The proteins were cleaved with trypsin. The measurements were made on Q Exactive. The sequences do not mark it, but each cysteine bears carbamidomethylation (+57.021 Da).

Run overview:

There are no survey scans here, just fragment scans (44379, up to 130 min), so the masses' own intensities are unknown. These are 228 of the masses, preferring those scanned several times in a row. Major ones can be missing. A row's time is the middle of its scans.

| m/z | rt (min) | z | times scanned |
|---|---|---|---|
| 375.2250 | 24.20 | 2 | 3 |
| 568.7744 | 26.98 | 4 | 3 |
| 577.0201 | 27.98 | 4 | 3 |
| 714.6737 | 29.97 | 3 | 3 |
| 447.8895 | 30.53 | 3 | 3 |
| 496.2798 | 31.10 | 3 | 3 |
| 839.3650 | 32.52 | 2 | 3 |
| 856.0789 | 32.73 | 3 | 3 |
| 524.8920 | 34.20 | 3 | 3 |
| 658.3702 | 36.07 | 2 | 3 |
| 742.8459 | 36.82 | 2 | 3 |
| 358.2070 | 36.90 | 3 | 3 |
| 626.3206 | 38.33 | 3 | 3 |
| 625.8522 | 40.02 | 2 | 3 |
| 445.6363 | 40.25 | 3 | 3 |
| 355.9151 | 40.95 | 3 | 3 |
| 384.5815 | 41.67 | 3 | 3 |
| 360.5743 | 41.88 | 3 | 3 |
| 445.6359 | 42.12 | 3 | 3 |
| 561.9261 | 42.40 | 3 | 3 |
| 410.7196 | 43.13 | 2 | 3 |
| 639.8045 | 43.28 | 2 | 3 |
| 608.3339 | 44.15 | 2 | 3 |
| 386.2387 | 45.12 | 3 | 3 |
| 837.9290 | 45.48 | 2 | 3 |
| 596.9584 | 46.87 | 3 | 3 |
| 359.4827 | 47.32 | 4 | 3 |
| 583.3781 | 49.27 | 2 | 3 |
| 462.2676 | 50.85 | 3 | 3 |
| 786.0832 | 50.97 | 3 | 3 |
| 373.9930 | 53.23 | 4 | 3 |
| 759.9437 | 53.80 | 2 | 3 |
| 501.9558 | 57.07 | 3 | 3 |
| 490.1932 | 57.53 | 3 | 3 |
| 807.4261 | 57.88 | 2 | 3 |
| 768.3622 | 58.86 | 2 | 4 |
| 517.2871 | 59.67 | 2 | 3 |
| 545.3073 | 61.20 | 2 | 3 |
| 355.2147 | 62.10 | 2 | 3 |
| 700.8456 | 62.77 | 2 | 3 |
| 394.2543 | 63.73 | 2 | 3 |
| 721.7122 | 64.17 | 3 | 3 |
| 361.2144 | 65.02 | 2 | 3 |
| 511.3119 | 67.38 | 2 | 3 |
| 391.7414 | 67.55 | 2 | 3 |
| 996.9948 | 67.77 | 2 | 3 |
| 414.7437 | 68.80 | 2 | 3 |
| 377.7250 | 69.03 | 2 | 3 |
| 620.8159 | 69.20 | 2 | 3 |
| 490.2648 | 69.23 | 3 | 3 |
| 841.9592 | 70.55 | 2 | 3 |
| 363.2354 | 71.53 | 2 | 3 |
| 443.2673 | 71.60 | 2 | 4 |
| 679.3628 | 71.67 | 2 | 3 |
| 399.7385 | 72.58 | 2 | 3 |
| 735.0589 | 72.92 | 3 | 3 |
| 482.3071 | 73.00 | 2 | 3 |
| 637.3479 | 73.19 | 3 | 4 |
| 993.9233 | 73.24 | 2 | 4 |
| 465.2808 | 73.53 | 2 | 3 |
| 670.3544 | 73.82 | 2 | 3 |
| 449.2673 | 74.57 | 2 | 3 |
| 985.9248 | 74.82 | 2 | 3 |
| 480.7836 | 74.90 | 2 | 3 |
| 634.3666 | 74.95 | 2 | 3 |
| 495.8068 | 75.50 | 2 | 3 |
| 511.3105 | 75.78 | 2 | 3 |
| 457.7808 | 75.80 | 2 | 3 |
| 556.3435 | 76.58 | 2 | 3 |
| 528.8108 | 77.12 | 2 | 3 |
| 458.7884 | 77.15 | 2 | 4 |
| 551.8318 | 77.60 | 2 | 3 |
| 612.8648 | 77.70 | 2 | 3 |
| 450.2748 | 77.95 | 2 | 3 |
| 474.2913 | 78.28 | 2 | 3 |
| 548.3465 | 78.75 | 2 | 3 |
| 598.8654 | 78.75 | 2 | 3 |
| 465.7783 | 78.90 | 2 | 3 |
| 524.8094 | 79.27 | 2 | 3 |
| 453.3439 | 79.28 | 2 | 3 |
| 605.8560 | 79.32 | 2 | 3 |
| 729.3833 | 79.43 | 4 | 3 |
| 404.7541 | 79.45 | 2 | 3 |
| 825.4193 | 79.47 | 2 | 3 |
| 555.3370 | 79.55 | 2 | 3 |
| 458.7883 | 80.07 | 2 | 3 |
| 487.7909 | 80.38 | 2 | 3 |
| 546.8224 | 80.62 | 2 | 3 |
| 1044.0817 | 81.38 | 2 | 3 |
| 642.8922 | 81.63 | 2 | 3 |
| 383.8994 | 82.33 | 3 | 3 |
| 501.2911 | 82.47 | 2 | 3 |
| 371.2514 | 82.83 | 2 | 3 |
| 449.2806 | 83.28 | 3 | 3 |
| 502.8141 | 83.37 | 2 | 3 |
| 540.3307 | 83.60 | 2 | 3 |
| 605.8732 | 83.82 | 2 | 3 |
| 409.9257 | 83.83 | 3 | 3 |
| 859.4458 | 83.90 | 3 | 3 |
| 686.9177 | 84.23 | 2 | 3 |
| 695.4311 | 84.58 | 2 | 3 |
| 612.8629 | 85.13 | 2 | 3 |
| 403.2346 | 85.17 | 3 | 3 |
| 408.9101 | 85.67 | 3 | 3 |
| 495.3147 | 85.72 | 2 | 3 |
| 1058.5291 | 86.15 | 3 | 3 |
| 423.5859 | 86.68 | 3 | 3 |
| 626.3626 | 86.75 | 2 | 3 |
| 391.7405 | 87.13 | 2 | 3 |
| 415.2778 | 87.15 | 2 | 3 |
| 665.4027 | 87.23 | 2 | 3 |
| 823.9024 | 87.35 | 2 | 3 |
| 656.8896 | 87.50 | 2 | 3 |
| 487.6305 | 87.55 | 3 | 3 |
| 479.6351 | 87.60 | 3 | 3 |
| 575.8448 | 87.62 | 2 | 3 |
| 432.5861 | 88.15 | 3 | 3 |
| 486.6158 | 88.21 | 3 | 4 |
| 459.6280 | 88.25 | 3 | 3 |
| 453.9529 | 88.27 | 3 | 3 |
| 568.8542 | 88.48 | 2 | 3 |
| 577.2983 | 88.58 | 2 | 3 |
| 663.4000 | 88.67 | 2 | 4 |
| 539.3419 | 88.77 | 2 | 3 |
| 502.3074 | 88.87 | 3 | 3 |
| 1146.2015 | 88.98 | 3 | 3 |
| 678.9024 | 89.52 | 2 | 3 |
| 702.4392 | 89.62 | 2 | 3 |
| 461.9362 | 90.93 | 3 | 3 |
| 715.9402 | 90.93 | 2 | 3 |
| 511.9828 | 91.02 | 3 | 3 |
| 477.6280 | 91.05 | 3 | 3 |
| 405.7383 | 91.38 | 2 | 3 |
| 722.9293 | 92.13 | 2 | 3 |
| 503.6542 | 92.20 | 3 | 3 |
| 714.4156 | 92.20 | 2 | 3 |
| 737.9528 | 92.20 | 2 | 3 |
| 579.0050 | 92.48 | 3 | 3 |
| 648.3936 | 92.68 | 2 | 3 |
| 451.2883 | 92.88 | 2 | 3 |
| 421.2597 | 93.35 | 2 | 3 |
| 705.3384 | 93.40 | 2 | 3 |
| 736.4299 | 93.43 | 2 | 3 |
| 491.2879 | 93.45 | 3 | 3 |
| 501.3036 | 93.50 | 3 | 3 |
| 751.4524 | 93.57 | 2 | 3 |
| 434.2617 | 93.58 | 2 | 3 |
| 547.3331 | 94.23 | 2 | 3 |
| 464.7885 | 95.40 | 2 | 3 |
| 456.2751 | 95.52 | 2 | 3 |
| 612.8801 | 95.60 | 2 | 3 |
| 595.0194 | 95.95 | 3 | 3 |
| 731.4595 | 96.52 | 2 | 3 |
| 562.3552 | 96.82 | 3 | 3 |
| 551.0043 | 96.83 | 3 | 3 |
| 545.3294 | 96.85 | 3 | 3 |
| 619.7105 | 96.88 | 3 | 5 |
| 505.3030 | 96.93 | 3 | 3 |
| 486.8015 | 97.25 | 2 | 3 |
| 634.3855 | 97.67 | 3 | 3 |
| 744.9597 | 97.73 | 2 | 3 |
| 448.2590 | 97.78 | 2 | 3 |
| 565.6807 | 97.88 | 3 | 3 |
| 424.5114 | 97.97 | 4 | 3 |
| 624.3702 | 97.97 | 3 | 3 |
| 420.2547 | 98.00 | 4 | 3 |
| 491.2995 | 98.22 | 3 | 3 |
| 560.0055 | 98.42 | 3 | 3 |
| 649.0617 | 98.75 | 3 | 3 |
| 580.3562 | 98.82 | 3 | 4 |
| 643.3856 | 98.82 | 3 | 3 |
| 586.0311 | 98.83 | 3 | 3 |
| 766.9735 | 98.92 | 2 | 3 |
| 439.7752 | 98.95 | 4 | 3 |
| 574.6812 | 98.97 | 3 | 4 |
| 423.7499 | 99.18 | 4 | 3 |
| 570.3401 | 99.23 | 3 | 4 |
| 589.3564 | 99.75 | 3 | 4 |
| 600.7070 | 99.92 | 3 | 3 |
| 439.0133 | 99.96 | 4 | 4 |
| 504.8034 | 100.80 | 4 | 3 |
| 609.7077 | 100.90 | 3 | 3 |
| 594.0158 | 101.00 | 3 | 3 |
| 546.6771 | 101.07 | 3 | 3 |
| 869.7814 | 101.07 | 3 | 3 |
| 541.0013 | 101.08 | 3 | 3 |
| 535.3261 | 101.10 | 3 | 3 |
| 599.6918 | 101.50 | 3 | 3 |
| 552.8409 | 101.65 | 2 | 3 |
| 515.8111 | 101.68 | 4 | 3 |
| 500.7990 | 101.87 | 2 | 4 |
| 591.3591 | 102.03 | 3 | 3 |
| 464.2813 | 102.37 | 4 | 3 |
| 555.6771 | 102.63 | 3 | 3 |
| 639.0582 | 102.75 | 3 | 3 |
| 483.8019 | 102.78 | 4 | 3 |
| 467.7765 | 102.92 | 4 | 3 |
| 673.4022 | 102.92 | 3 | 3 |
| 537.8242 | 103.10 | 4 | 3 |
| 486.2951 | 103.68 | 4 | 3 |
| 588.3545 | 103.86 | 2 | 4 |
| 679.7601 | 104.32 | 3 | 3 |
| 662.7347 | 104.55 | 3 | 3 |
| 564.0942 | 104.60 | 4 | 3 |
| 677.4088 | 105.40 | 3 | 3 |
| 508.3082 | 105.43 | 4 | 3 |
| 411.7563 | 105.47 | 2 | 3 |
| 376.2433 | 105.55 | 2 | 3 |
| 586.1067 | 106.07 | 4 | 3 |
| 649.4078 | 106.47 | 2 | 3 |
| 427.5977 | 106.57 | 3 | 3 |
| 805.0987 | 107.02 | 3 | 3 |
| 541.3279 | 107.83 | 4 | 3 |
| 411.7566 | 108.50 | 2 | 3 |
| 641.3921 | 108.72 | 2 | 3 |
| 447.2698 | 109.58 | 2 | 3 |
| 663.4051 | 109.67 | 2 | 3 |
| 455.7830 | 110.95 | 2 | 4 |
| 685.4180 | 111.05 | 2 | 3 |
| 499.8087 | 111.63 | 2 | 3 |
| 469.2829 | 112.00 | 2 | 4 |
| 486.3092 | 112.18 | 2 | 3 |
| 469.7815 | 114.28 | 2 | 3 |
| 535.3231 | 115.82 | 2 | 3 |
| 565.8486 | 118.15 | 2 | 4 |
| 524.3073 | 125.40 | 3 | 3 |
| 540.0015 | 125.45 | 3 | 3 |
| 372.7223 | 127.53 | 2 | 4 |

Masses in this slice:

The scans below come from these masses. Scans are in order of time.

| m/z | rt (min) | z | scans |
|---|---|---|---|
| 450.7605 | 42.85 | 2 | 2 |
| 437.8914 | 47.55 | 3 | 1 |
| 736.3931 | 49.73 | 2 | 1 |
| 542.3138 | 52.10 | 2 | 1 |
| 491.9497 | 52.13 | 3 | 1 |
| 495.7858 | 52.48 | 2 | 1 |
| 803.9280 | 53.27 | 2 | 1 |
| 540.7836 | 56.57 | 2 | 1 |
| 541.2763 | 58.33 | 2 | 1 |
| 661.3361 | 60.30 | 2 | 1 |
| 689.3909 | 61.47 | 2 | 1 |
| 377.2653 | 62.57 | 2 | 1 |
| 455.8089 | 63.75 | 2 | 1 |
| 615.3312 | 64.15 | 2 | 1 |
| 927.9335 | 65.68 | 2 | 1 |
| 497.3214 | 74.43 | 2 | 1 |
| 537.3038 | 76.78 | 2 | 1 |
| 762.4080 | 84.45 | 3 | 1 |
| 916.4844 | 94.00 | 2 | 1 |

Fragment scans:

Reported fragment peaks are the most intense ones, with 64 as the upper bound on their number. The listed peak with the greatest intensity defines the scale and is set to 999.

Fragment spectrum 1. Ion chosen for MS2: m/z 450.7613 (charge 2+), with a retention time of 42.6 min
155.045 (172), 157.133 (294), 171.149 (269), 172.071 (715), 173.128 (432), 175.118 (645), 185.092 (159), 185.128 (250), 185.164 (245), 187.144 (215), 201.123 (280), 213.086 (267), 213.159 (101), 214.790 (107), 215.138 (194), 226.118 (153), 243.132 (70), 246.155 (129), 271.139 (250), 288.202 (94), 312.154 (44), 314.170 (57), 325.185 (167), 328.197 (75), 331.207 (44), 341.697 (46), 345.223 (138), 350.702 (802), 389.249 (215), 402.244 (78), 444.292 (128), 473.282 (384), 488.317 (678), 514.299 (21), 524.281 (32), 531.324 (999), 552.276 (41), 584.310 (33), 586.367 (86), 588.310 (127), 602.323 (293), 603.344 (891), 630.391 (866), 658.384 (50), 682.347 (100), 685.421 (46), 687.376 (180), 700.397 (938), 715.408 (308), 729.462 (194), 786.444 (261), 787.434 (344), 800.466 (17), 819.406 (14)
Peptide: ISPDVTLR (99%)
Interpreted peaks: 175.118 (y1); 288.202 (y2); 389.249 (y3); 488.317 (y4); 603.344 (y5); 700.397 (y6); 350.702 (y6 2+); 787.434 (y7); 201.123 (b2); 341.697 (y6-H2O 2+); 173.128 (a2); 312.154 (int. PDV)

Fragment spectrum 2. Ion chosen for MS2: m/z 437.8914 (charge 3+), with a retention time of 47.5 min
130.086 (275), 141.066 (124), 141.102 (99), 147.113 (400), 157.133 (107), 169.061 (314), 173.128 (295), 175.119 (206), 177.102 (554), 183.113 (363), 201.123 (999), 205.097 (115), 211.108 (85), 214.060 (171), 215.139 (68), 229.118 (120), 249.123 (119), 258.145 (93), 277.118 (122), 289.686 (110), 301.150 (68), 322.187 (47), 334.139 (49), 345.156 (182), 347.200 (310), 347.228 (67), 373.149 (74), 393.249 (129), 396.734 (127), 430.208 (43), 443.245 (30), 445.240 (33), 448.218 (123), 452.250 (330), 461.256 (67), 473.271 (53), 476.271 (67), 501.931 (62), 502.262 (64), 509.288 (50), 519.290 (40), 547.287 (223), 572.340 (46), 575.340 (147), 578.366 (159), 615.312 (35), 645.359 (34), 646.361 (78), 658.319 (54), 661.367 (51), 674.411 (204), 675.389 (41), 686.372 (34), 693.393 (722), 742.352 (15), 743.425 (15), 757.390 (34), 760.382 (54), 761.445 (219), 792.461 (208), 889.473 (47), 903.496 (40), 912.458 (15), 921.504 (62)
Peptide: EGGFEVN[Deamidated]GKFVK (99%)
Interpreted peaks: 147.113 (y1); 393.249 (y3); 578.366 (y5); 289.686 (y5 2+); 693.393 (y6); 347.200 (y6 2+); 792.461 (y7); 396.734 (y7 2+); 921.504 (y8); 461.256 (y8 2+); 130.086 (y1-NH3); 903.496 (y8-H2O); 452.250 (y8-H2O 2+); 169.061 (b2-H2O); 373.149 (b4-H2O); 301.150 (int. N[Deamidated]GK); 334.139 (int. GFE); 448.218 (int. N[Deamidated]GKF)

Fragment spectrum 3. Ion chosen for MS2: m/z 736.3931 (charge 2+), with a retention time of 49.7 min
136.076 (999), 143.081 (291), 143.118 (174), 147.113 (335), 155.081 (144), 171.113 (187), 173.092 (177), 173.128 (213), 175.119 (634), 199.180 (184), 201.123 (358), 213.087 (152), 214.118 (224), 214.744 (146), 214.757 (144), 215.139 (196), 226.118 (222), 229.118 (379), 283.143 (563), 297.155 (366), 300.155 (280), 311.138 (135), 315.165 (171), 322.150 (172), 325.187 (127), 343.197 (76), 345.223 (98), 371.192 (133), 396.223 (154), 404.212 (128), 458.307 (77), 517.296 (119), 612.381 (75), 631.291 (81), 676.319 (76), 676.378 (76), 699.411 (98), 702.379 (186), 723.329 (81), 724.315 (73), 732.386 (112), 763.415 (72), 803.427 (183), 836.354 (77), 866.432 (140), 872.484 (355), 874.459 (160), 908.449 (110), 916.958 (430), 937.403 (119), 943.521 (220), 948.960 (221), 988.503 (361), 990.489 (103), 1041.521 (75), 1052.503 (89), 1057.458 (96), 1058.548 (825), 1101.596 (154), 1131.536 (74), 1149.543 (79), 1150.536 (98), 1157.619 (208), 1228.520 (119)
Peptide: AAATVN[Deamidated]AGLGQLAADK (99%)
Interpreted peaks: 147.113 (y1); 404.212 (y4); 517.296 (y5); 702.379 (y7); 872.484 (y9); 943.521 (y10); 1058.548 (y11); 1157.619 (y12); 143.081 (b2); 214.118 (b3); 315.165 (b4); 1041.521 (y11-NH3); 297.155 (b4-H2O); 396.223 (b5-H2O); 343.197 (int. AATV); 371.192 (int. LAAD)

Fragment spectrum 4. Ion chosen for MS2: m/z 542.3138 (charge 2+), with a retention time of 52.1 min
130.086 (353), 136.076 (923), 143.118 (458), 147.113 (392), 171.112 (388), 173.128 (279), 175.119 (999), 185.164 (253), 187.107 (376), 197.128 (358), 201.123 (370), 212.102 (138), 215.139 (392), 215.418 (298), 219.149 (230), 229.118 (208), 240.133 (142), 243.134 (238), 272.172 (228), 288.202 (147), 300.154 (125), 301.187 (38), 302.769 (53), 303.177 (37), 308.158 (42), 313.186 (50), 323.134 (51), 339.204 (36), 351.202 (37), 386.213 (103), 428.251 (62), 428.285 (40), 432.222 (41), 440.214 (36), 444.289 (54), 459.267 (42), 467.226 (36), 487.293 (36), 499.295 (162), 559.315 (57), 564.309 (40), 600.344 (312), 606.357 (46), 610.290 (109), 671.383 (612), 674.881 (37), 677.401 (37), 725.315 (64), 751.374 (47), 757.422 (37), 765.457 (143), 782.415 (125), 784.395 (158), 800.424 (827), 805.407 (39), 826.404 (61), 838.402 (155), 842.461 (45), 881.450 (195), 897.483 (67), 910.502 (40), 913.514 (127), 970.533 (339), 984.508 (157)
Peptide: LGIEATLNPR (99%)
Interpreted peaks: 175.119 (y1); 272.172 (y2); 386.213 (y3); 499.295 (y4); 600.344 (y5); 671.383 (y6); 800.424 (y7); 913.514 (y8); 970.533 (y9); 171.112 (b2); 782.415 (y7-H2O); 143.118 (a2); 300.154 (int. GIE)
Probable co-eluting peptide: VSGYAVNFVK (2+, m/z 542.30): 147.113 (y1); 187.107 (b2); 606.357 (y5); 677.401 (y6); 838.402 (b8); 897.483 (y8); 984.508 (y9)

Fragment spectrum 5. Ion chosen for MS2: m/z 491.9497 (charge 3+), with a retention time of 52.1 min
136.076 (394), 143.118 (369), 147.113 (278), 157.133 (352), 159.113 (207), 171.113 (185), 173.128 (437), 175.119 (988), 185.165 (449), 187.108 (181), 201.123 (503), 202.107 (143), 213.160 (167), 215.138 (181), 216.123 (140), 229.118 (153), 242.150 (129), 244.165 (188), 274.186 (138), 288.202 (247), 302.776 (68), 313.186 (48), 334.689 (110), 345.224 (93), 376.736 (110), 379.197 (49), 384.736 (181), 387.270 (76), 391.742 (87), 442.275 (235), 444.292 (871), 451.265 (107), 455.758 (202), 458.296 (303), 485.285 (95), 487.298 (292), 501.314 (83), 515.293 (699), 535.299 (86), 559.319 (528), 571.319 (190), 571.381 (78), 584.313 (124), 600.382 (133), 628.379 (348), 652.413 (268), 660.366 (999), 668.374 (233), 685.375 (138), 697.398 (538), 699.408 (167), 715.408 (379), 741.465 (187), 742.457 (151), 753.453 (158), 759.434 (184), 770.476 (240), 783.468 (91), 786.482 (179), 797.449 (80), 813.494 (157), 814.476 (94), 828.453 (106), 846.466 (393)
Peptide: TRGTVISVTDGIVR (99%)
Interpreted peaks: 175.119 (y1); 274.186 (y2); 387.270 (y3); 444.292 (y4); 559.319 (y5); 660.366 (y6); 759.434 (y7); 846.466 (y8); 515.293 (b5); 628.379 (b6); 715.408 (b7); 814.476 (b8); 828.453 (y8-H2O); 697.398 (b7-H2O); 797.449 (b8-NH3); 487.298 (a5); 600.382 (a6); 786.482 (a8); 143.118 (int. GI-CO); 159.113 (int. SV-CO); 171.113 (int. GI); 173.128 (int. TV-CO); 185.165 (int. VI-CO); 187.108 (int. SV); 201.123 (int. TV); 213.160 (int. VI)

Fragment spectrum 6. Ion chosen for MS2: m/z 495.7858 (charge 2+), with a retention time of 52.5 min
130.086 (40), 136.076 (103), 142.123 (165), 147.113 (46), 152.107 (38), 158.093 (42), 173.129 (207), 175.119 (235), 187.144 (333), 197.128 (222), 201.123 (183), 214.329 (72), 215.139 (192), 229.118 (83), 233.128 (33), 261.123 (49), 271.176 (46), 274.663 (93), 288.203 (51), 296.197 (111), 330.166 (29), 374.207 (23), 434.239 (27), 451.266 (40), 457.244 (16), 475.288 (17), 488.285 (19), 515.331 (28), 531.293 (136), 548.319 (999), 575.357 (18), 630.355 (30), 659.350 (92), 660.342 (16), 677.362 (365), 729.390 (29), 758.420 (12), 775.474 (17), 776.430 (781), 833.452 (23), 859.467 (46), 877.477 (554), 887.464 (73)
Peptide: ITVEPYLR (99%)
Interpreted peaks: 175.119 (y1); 288.203 (y2); 451.266 (y3); 548.319 (y4); 274.663 (y4 2+); 677.362 (y5); 776.430 (y6); 877.477 (y7); 215.139 (b2); 158.093 (y1-NH3); 271.176 (y2-NH3); 434.239 (y3-NH3); 531.293 (y4-NH3); 659.350 (y5-H2O); 758.420 (y6-H2O); 859.467 (y7-H2O); 197.128 (b2-H2O); 296.197 (b3-H2O); 187.144 (a2); 173.129 (int. TV-CO); 201.123 (int. TV); 229.118 (int. VE); 233.128 (int. PY-CO); 261.123 (int. PY); 330.166 (int. TVE); 374.207 (int. PYL); 136.076 (immonium Y)

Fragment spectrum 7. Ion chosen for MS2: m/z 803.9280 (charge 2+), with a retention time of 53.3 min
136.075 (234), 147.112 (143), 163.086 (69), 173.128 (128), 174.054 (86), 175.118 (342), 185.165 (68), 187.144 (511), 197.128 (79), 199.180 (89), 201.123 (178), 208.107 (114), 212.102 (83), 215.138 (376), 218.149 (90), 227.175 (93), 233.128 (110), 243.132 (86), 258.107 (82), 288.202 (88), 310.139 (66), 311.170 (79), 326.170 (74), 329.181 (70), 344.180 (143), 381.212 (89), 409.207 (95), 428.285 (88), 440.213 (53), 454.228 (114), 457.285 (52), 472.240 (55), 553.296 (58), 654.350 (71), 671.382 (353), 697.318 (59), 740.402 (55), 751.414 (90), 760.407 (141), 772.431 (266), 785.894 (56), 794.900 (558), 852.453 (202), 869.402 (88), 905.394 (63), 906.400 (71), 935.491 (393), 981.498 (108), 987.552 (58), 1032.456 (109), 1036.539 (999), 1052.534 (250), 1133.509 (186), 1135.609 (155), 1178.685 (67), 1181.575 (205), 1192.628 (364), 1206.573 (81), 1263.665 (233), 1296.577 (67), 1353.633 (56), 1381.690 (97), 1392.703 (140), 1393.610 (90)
Peptide: TLEAGVTYTPSQALR (99%)
Interpreted peaks: 175.118 (y1); 288.202 (y2); 671.382 (y6); 772.431 (y7); 935.491 (y8); 1036.539 (y9); 1135.609 (y10); 1192.628 (y11); 1263.665 (y12); 1392.703 (y13); 215.138 (b2); 344.180 (b3); 472.240 (b5); 197.128 (b2-H2O); 326.170 (b3-H2O); 454.228 (b5-H2O); 553.296 (b6-H2O); 654.350 (b7-H2O); 187.144 (a2); 173.128 (int. VT-CO); 201.123 (int. VT); 243.132 (int. LE); 258.107 (int. EAG); 329.181 (int. AGVT); 136.075 (immonium Y)

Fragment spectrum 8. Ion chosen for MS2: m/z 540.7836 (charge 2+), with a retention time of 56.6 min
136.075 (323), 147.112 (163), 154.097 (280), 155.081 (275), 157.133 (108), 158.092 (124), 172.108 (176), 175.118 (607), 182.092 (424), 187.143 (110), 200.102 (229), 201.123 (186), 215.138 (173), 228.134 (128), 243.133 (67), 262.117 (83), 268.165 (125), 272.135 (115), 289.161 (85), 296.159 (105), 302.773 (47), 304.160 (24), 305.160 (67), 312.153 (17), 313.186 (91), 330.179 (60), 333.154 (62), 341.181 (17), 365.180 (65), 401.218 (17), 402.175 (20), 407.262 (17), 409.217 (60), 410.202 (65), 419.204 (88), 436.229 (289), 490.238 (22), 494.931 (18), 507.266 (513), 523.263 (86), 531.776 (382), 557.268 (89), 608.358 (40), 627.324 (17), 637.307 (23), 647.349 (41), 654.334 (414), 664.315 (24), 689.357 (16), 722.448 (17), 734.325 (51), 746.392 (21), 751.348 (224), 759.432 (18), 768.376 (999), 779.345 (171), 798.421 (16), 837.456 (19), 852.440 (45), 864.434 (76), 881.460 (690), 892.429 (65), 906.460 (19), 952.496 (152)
Peptide: QAINFAFNR (99%)
Interpreted peaks: 175.118 (y1); 289.161 (y2); 436.229 (y3); 507.266 (y4); 654.334 (y5); 768.376 (y6); 881.460 (y7); 952.496 (y8); 200.102 (b2); 313.186 (b3); 158.092 (y1-NH3); 272.135 (y2-NH3); 419.204 (y3-NH3); 490.238 (y4-NH3); 637.307 (y5-NH3); 751.348 (y6-NH3); 864.434 (y7-NH3); 182.092 (b2-H2O); 296.159 (b3-NH3); 409.217 (b4-H2O); 410.202 (b4-NH3); 557.268 (b5-NH3); 627.324 (b6-H2O); 172.108 (a2); 531.776 (precursor-H2O 2+); 228.134 (int. IN); 262.117 (int. NF); 333.154 (int. NFA)

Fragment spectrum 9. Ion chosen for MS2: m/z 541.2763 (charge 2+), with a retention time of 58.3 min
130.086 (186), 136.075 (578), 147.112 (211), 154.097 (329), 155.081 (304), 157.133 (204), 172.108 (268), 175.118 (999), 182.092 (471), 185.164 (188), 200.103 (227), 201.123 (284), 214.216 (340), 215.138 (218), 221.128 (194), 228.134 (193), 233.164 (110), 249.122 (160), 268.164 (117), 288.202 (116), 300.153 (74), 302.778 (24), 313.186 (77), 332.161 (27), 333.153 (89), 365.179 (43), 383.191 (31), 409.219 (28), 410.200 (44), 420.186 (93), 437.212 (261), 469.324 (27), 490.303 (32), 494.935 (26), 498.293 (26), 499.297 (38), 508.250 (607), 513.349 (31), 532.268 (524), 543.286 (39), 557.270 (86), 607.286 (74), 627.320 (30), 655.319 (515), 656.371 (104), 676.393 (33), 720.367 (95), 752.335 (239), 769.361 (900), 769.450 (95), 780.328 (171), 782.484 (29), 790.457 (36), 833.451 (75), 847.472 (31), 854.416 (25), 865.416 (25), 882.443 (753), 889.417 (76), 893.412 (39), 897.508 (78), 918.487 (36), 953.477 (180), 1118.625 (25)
Against scan 8, this peptide measures about 0.99 Da heavier. Recurring here: scan 8's b2, b3 and y1. Moved by the same mass: that scan's y3 to 437.212, y4 to 508.250, y5 to 655.319, y6 to 769.361, y7 to 882.443.
Peptide: QAINFAFN[Deamidated]R (98%)
Interpreted peaks: 175.118 (y1); 437.212 (y3); 508.250 (y4); 655.319 (y5); 769.361 (y6); 882.443 (y7); 953.477 (y8); 200.103 (b2); 313.186 (b3); 420.186 (y3-NH3); 752.335 (y6-NH3); 865.416 (y7-NH3); 182.092 (b2-H2O); 409.219 (b4-H2O); 410.200 (b4-NH3); 557.270 (b5-NH3); 627.320 (b6-H2O); 889.417 (b8-H2O); 172.108 (a2); 532.268 (precursor-H2O 2+); 228.134 (int. IN); 333.153 (int. NFA)

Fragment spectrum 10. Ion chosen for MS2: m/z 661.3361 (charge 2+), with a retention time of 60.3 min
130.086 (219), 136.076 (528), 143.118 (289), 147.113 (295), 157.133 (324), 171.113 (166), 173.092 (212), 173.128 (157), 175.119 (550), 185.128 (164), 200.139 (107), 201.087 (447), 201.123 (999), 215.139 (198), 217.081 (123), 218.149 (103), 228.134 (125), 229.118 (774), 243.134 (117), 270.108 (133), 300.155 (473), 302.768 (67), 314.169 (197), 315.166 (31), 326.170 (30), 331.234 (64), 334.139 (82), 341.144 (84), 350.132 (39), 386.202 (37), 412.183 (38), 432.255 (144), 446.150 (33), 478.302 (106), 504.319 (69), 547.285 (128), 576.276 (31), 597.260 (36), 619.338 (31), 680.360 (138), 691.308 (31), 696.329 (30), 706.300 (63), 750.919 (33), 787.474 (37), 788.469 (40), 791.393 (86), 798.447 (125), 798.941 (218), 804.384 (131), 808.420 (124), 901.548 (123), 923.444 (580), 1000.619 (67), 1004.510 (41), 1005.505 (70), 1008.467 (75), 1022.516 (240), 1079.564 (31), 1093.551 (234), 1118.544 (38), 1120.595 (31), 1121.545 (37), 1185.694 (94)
Peptide: DLAVDQSDFLAK (99%)
Interpreted peaks: 147.113 (y1); 218.149 (y2); 331.234 (y3); 478.302 (y4); 680.360 (y6); 808.420 (y7); 923.444 (y8); 1022.516 (y9); 1093.551 (y10); 229.118 (b2); 300.155 (b3); 130.086 (y1-NH3); 200.139 (y2-H2O); 791.393 (y7-NH3); 1004.510 (y9-H2O); 201.123 (a2); 143.118 (int. AV-CO); 157.133 (int. LA-CO); 171.113 (int. AV); 185.128 (int. LA); 350.132 (int. SDF); 446.150 (int. DQSD)

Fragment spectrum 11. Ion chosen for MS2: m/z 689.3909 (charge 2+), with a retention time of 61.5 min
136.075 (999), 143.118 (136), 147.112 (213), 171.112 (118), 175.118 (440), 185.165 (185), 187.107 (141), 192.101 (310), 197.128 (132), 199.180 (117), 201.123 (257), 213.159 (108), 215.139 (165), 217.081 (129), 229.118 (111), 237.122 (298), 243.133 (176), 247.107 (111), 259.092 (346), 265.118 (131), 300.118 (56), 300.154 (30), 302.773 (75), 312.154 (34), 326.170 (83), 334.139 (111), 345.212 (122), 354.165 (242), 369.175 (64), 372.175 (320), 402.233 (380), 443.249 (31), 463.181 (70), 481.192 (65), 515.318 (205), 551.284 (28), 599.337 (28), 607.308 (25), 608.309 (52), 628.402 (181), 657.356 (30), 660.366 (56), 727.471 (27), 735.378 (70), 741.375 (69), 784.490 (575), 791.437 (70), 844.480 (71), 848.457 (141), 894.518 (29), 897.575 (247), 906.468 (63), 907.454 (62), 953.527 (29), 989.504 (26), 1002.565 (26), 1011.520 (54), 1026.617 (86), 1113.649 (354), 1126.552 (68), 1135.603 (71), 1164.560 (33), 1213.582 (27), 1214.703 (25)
Peptide: YTSEIGVIIGPTK (90%)
Interpreted peaks: 147.112 (y1); 345.212 (y3); 402.233 (y4); 515.318 (y5); 628.402 (y6); 727.471 (y7); 784.490 (y8); 897.575 (y9); 1026.617 (y10); 1113.649 (y11); 1214.703 (y12); 265.118 (b2); 481.192 (b4); 599.337 (y12-NH3 2+); 247.107 (b2-H2O); 334.139 (b3-H2O); 463.181 (b4-H2O); 237.122 (a2); 143.118 (int. IG-CO); 171.112 (int. IG); 185.165 (int. VI-CO); 213.159 (int. VI); 215.139 (int. EI-CO); 217.081 (int. SE); 243.133 (int. EI); 300.154 (int. EIG); 136.075 (immonium Y)

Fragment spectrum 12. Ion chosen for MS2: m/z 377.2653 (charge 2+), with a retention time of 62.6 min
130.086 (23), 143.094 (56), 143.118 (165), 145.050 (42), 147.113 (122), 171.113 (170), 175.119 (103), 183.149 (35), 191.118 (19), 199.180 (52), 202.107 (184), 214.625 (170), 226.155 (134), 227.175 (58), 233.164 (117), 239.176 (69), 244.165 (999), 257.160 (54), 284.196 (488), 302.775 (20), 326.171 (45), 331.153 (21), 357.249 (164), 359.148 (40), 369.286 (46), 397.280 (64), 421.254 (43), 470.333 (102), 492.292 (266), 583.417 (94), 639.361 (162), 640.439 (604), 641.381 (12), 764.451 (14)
Peptide: IGLLLPK (50%) / LGLIIPK (50%)
The I/L forms fit the peaks equally well.
Interpreted peaks, taking the likeliest candidate: 147.113 (y1); 244.165 (y2); 357.249 (y3); 470.333 (y4); 583.417 (y5); 640.439 (y6); 171.113 (b2); 284.196 (b3); 397.280 (b4); 130.086 (y1-NH3); 226.155 (y2-H2O); 143.118 (a2); 369.286 (a4); 199.180 (int. LL-CO); 227.175 (int. LL)

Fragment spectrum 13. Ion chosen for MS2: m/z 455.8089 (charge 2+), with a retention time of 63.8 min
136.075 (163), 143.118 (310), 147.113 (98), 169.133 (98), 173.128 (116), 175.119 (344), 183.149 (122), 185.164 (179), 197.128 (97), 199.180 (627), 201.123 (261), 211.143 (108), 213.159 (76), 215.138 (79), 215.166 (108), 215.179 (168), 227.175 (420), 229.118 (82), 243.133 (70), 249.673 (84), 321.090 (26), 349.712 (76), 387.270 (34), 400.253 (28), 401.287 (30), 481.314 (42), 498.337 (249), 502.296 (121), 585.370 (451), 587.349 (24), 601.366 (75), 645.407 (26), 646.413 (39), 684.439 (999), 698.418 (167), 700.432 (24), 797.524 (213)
Peptide: ILVSPILR (95%)
Interpreted peaks: 175.119 (y1); 401.287 (y3); 498.337 (y4); 249.673 (y4 2+); 585.370 (y5); 684.439 (y6); 797.524 (y7); 227.175 (b2); 481.314 (y4-NH3); 199.180 (a2); 183.149 (int. PI-CO); 185.164 (int. LV-CO); 211.143 (int. PI); 213.159 (int. LV)

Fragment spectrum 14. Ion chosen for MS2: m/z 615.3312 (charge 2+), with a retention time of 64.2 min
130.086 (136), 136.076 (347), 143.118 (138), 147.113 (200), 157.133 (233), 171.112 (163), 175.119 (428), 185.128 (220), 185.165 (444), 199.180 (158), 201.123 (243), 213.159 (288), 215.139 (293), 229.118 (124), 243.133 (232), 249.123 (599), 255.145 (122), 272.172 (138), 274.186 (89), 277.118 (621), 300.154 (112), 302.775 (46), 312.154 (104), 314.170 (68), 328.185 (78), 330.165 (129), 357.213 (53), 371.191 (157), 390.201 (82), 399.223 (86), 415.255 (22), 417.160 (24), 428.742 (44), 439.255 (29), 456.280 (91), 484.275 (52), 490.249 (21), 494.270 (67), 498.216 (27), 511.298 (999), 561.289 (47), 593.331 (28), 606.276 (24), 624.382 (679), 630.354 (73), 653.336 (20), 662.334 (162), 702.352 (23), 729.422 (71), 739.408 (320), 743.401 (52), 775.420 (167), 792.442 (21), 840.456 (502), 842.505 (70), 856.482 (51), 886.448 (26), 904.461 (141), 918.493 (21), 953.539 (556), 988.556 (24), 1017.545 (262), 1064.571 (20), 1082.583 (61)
Peptide: FQ[Deamidated]LTDIPAAPR (99%)
Interpreted peaks: 175.119 (y1); 272.172 (y2); 511.298 (y5); 624.382 (y6); 739.408 (y7); 840.456 (y8); 953.539 (y9); 1082.583 (y10); 277.118 (b2); 390.201 (b3); 606.276 (b5); 255.145 (y2-NH3); 494.270 (y5-NH3); 1064.571 (y10-H2O); 249.123 (a2); 201.123 (int. DI-CO); 215.139 (int. LT); 229.118 (int. DI); 243.133 (int. Q[Deamidated]L); 312.154 (int. LTD-H2O); 330.165 (int. LTD)

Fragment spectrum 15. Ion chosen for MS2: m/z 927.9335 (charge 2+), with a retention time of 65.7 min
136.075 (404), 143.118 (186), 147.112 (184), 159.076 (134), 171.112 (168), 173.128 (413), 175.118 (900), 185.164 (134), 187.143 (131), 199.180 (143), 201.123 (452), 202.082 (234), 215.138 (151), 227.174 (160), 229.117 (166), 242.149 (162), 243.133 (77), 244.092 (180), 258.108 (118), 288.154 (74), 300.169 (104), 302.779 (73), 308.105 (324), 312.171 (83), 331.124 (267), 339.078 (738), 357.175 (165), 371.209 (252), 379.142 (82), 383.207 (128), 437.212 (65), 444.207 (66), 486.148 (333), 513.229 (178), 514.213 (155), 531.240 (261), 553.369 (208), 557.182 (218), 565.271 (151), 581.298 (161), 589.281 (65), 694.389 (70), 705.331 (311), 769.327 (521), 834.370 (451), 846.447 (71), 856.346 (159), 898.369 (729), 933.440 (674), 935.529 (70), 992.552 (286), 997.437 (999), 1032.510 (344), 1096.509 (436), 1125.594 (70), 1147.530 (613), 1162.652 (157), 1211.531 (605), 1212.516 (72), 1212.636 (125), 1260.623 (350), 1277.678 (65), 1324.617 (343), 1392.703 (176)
Peptide: SLSNELDVVEGM[Oxidation]QFDR (99%)
Interpreted peaks: 175.118 (y1); 437.212 (y3); 565.271 (y4); 769.327 (y6); 898.369 (y7); 997.437 (y8); 1096.509 (y9); 1211.531 (y10); 1324.617 (y11); 201.123 (b2); 288.154 (b3); 531.240 (b5); 705.331 (y6-CH4SO); 834.370 (y7-CH4SO); 933.440 (y8-CH4SO); 1032.510 (y9-CH4SO); 1147.530 (y10-CH4SO); 1260.623 (y11-CH4SO); 513.229 (b5-H2O); 514.213 (b5-NH3); 173.128 (a2); 331.124 (int. SNE); 357.175 (int. NEL); 444.207 (int. LSNE)

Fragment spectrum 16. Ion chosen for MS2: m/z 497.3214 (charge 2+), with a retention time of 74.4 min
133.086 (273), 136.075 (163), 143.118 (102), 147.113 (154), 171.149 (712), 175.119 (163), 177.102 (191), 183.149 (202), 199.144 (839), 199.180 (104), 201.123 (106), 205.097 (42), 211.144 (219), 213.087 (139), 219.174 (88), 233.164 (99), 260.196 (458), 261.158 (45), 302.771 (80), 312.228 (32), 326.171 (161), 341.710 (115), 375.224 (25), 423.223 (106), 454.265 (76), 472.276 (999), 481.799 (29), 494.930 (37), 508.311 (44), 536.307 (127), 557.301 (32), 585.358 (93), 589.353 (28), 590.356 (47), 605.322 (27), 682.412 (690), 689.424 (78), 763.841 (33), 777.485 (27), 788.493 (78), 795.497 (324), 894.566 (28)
Peptide: VVLPLPDLK (99%)
Interpreted peaks: 147.113 (y1); 260.196 (y2); 375.224 (y3); 472.276 (y4); 585.358 (y5); 682.412 (y6); 341.710 (y6 2+); 795.497 (y7); 894.566 (y8); 199.144 (b2); 312.228 (b3); 454.265 (y4-H2O); 777.485 (y7-H2O); 171.149 (a2); 183.149 (int. LP-CO); 211.144 (int. LP); 213.087 (int. PD); 326.171 (int. LPD); 423.223 (int. PLPD); 536.307 (int. PLPDL)

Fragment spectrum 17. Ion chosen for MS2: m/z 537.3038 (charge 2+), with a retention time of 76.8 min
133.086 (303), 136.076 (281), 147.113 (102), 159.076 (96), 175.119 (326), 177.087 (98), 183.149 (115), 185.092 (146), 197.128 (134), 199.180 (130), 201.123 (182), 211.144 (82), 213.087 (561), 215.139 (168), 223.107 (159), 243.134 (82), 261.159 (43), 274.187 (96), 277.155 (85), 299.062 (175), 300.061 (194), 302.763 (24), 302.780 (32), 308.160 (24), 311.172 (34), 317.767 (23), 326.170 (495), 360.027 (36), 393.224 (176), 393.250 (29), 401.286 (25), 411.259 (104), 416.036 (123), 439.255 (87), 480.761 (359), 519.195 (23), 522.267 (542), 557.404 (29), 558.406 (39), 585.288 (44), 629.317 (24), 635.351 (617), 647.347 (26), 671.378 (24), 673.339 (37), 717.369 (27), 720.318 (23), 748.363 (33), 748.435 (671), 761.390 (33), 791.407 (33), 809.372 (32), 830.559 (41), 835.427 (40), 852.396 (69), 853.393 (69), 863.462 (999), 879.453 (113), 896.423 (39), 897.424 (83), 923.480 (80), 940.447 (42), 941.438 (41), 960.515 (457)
Peptide: LPDLIEFAR (99%)
Interpreted peaks: 175.119 (y1); 393.224 (y3); 522.267 (y4); 635.351 (y5); 748.435 (y6); 863.462 (y7); 960.515 (y8); 480.761 (y8 2+); 211.144 (b2); 326.170 (b3); 439.255 (b4); 308.160 (b3-H2O); 183.149 (a2); 411.259 (a4); 185.092 (int. PD-CO); 213.087 (int. PD); 215.139 (int. IE-CO); 243.134 (int. IE)

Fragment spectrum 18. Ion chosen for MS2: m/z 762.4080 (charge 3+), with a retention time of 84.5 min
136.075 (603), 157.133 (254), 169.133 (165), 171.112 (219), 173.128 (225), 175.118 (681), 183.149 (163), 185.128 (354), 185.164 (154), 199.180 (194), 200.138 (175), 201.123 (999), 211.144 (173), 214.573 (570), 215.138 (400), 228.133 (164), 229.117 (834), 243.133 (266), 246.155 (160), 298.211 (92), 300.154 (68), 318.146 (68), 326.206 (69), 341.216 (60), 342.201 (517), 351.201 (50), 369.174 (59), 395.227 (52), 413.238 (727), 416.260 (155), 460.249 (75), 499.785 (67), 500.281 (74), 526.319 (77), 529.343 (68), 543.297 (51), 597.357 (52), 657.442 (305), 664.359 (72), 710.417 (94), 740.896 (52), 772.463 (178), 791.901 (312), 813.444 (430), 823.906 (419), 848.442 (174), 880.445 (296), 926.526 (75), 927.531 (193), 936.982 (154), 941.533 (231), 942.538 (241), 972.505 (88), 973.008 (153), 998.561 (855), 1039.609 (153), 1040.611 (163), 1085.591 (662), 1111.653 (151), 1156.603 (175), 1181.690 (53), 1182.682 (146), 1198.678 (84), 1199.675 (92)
Peptide: DIIALLGM[Oxidation]DELSPEDKLAVAR (99%)
Interpreted peaks: 175.118 (y1); 246.155 (y2); 416.260 (y4); 529.343 (y5); 657.442 (y6); 772.463 (y7); 998.561 (y9); 499.785 (y9 2+); 1085.591 (y10); 543.297 (y10 2+); 1198.678 (y11); 664.359 (y12 2+); 823.906 (y15 2+); 880.445 (y16 2+); 936.982 (y17 2+); 972.505 (y18 2+); 229.117 (b2); 342.201 (b3); 413.238 (b4); 526.319 (b5); 791.901 (y15-CH4SO 2+); 848.442 (y16-CH4SO 2+); 395.227 (b4-H2O); 201.123 (a2); 157.133 (int. IA-CO); 171.112 (int. LG); 185.128 (int. IA); 215.138 (int. EL-CO); 243.133 (int. EL); 298.211 (int. IIA); 318.146 (int. LGM[Oxidation]); 973.008 (y18 2+ iso1); 1199.675 (y11 iso1)

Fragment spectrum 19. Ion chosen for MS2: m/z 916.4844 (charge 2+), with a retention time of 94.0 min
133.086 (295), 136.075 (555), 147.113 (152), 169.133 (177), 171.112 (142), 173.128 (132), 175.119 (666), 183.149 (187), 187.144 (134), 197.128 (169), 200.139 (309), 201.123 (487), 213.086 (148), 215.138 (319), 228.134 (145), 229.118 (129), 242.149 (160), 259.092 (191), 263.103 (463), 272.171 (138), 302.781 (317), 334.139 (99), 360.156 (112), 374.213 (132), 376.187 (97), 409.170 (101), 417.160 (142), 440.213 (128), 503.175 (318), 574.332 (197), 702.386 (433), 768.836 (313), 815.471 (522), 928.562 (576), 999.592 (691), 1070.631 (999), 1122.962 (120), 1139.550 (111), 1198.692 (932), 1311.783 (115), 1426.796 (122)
Peptide: EEFDIQAALLQSLQAR (99%)
Interpreted peaks: 175.119 (y1); 374.213 (y3); 574.332 (y5); 702.386 (y6); 815.471 (y7); 928.562 (y8); 999.592 (y9); 1070.631 (y10); 1198.692 (y11); 1311.783 (y12); 1426.796 (y13); 259.092 (b2); 503.175 (b4-H2O); 173.128 (int. SL-CO); 201.123 (int. SL); 229.118 (int. DI); 242.149 (int. IQ); 263.103 (int. FD); 376.187 (int. FDI)

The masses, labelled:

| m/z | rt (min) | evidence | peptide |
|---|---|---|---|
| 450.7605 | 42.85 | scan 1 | ISPDVTLR |
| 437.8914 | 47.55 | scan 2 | EGGFEVN[Deamidated]GKFVK |
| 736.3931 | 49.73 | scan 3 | AAATVN[Deamidated]AGLGQLAADK |
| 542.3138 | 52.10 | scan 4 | LGIEATLNPR |
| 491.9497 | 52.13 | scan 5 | TRGTVISVTDGIVR |
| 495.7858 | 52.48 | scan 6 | ITVEPYLR |
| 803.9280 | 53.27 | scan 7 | TLEAGVTYTPSQALR |
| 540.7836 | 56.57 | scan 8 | QAINFAFNR |
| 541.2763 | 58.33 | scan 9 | QAINFAFN[Deamidated]R |
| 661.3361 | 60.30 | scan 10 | DLAVDQSDFLAK |
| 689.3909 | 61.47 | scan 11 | YTSEIGVIIGPTK |
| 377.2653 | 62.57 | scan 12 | IGLLLPK (I or L uncertain) |
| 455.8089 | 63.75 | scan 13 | ILVSPILR |
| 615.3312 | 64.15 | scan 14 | FQ[Deamidated]LTDIPAAPR |
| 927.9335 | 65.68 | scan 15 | SLSNELDVVEGM[Oxidation]QFDR |
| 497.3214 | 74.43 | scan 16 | VVLPLPDLK |
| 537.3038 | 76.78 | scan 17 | LPDLIEFAR |
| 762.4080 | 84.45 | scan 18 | DIIALLGM[Oxidation]DELSPEDKLAVAR |
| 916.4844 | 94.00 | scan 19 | EEFDIQAALLQSLQAR |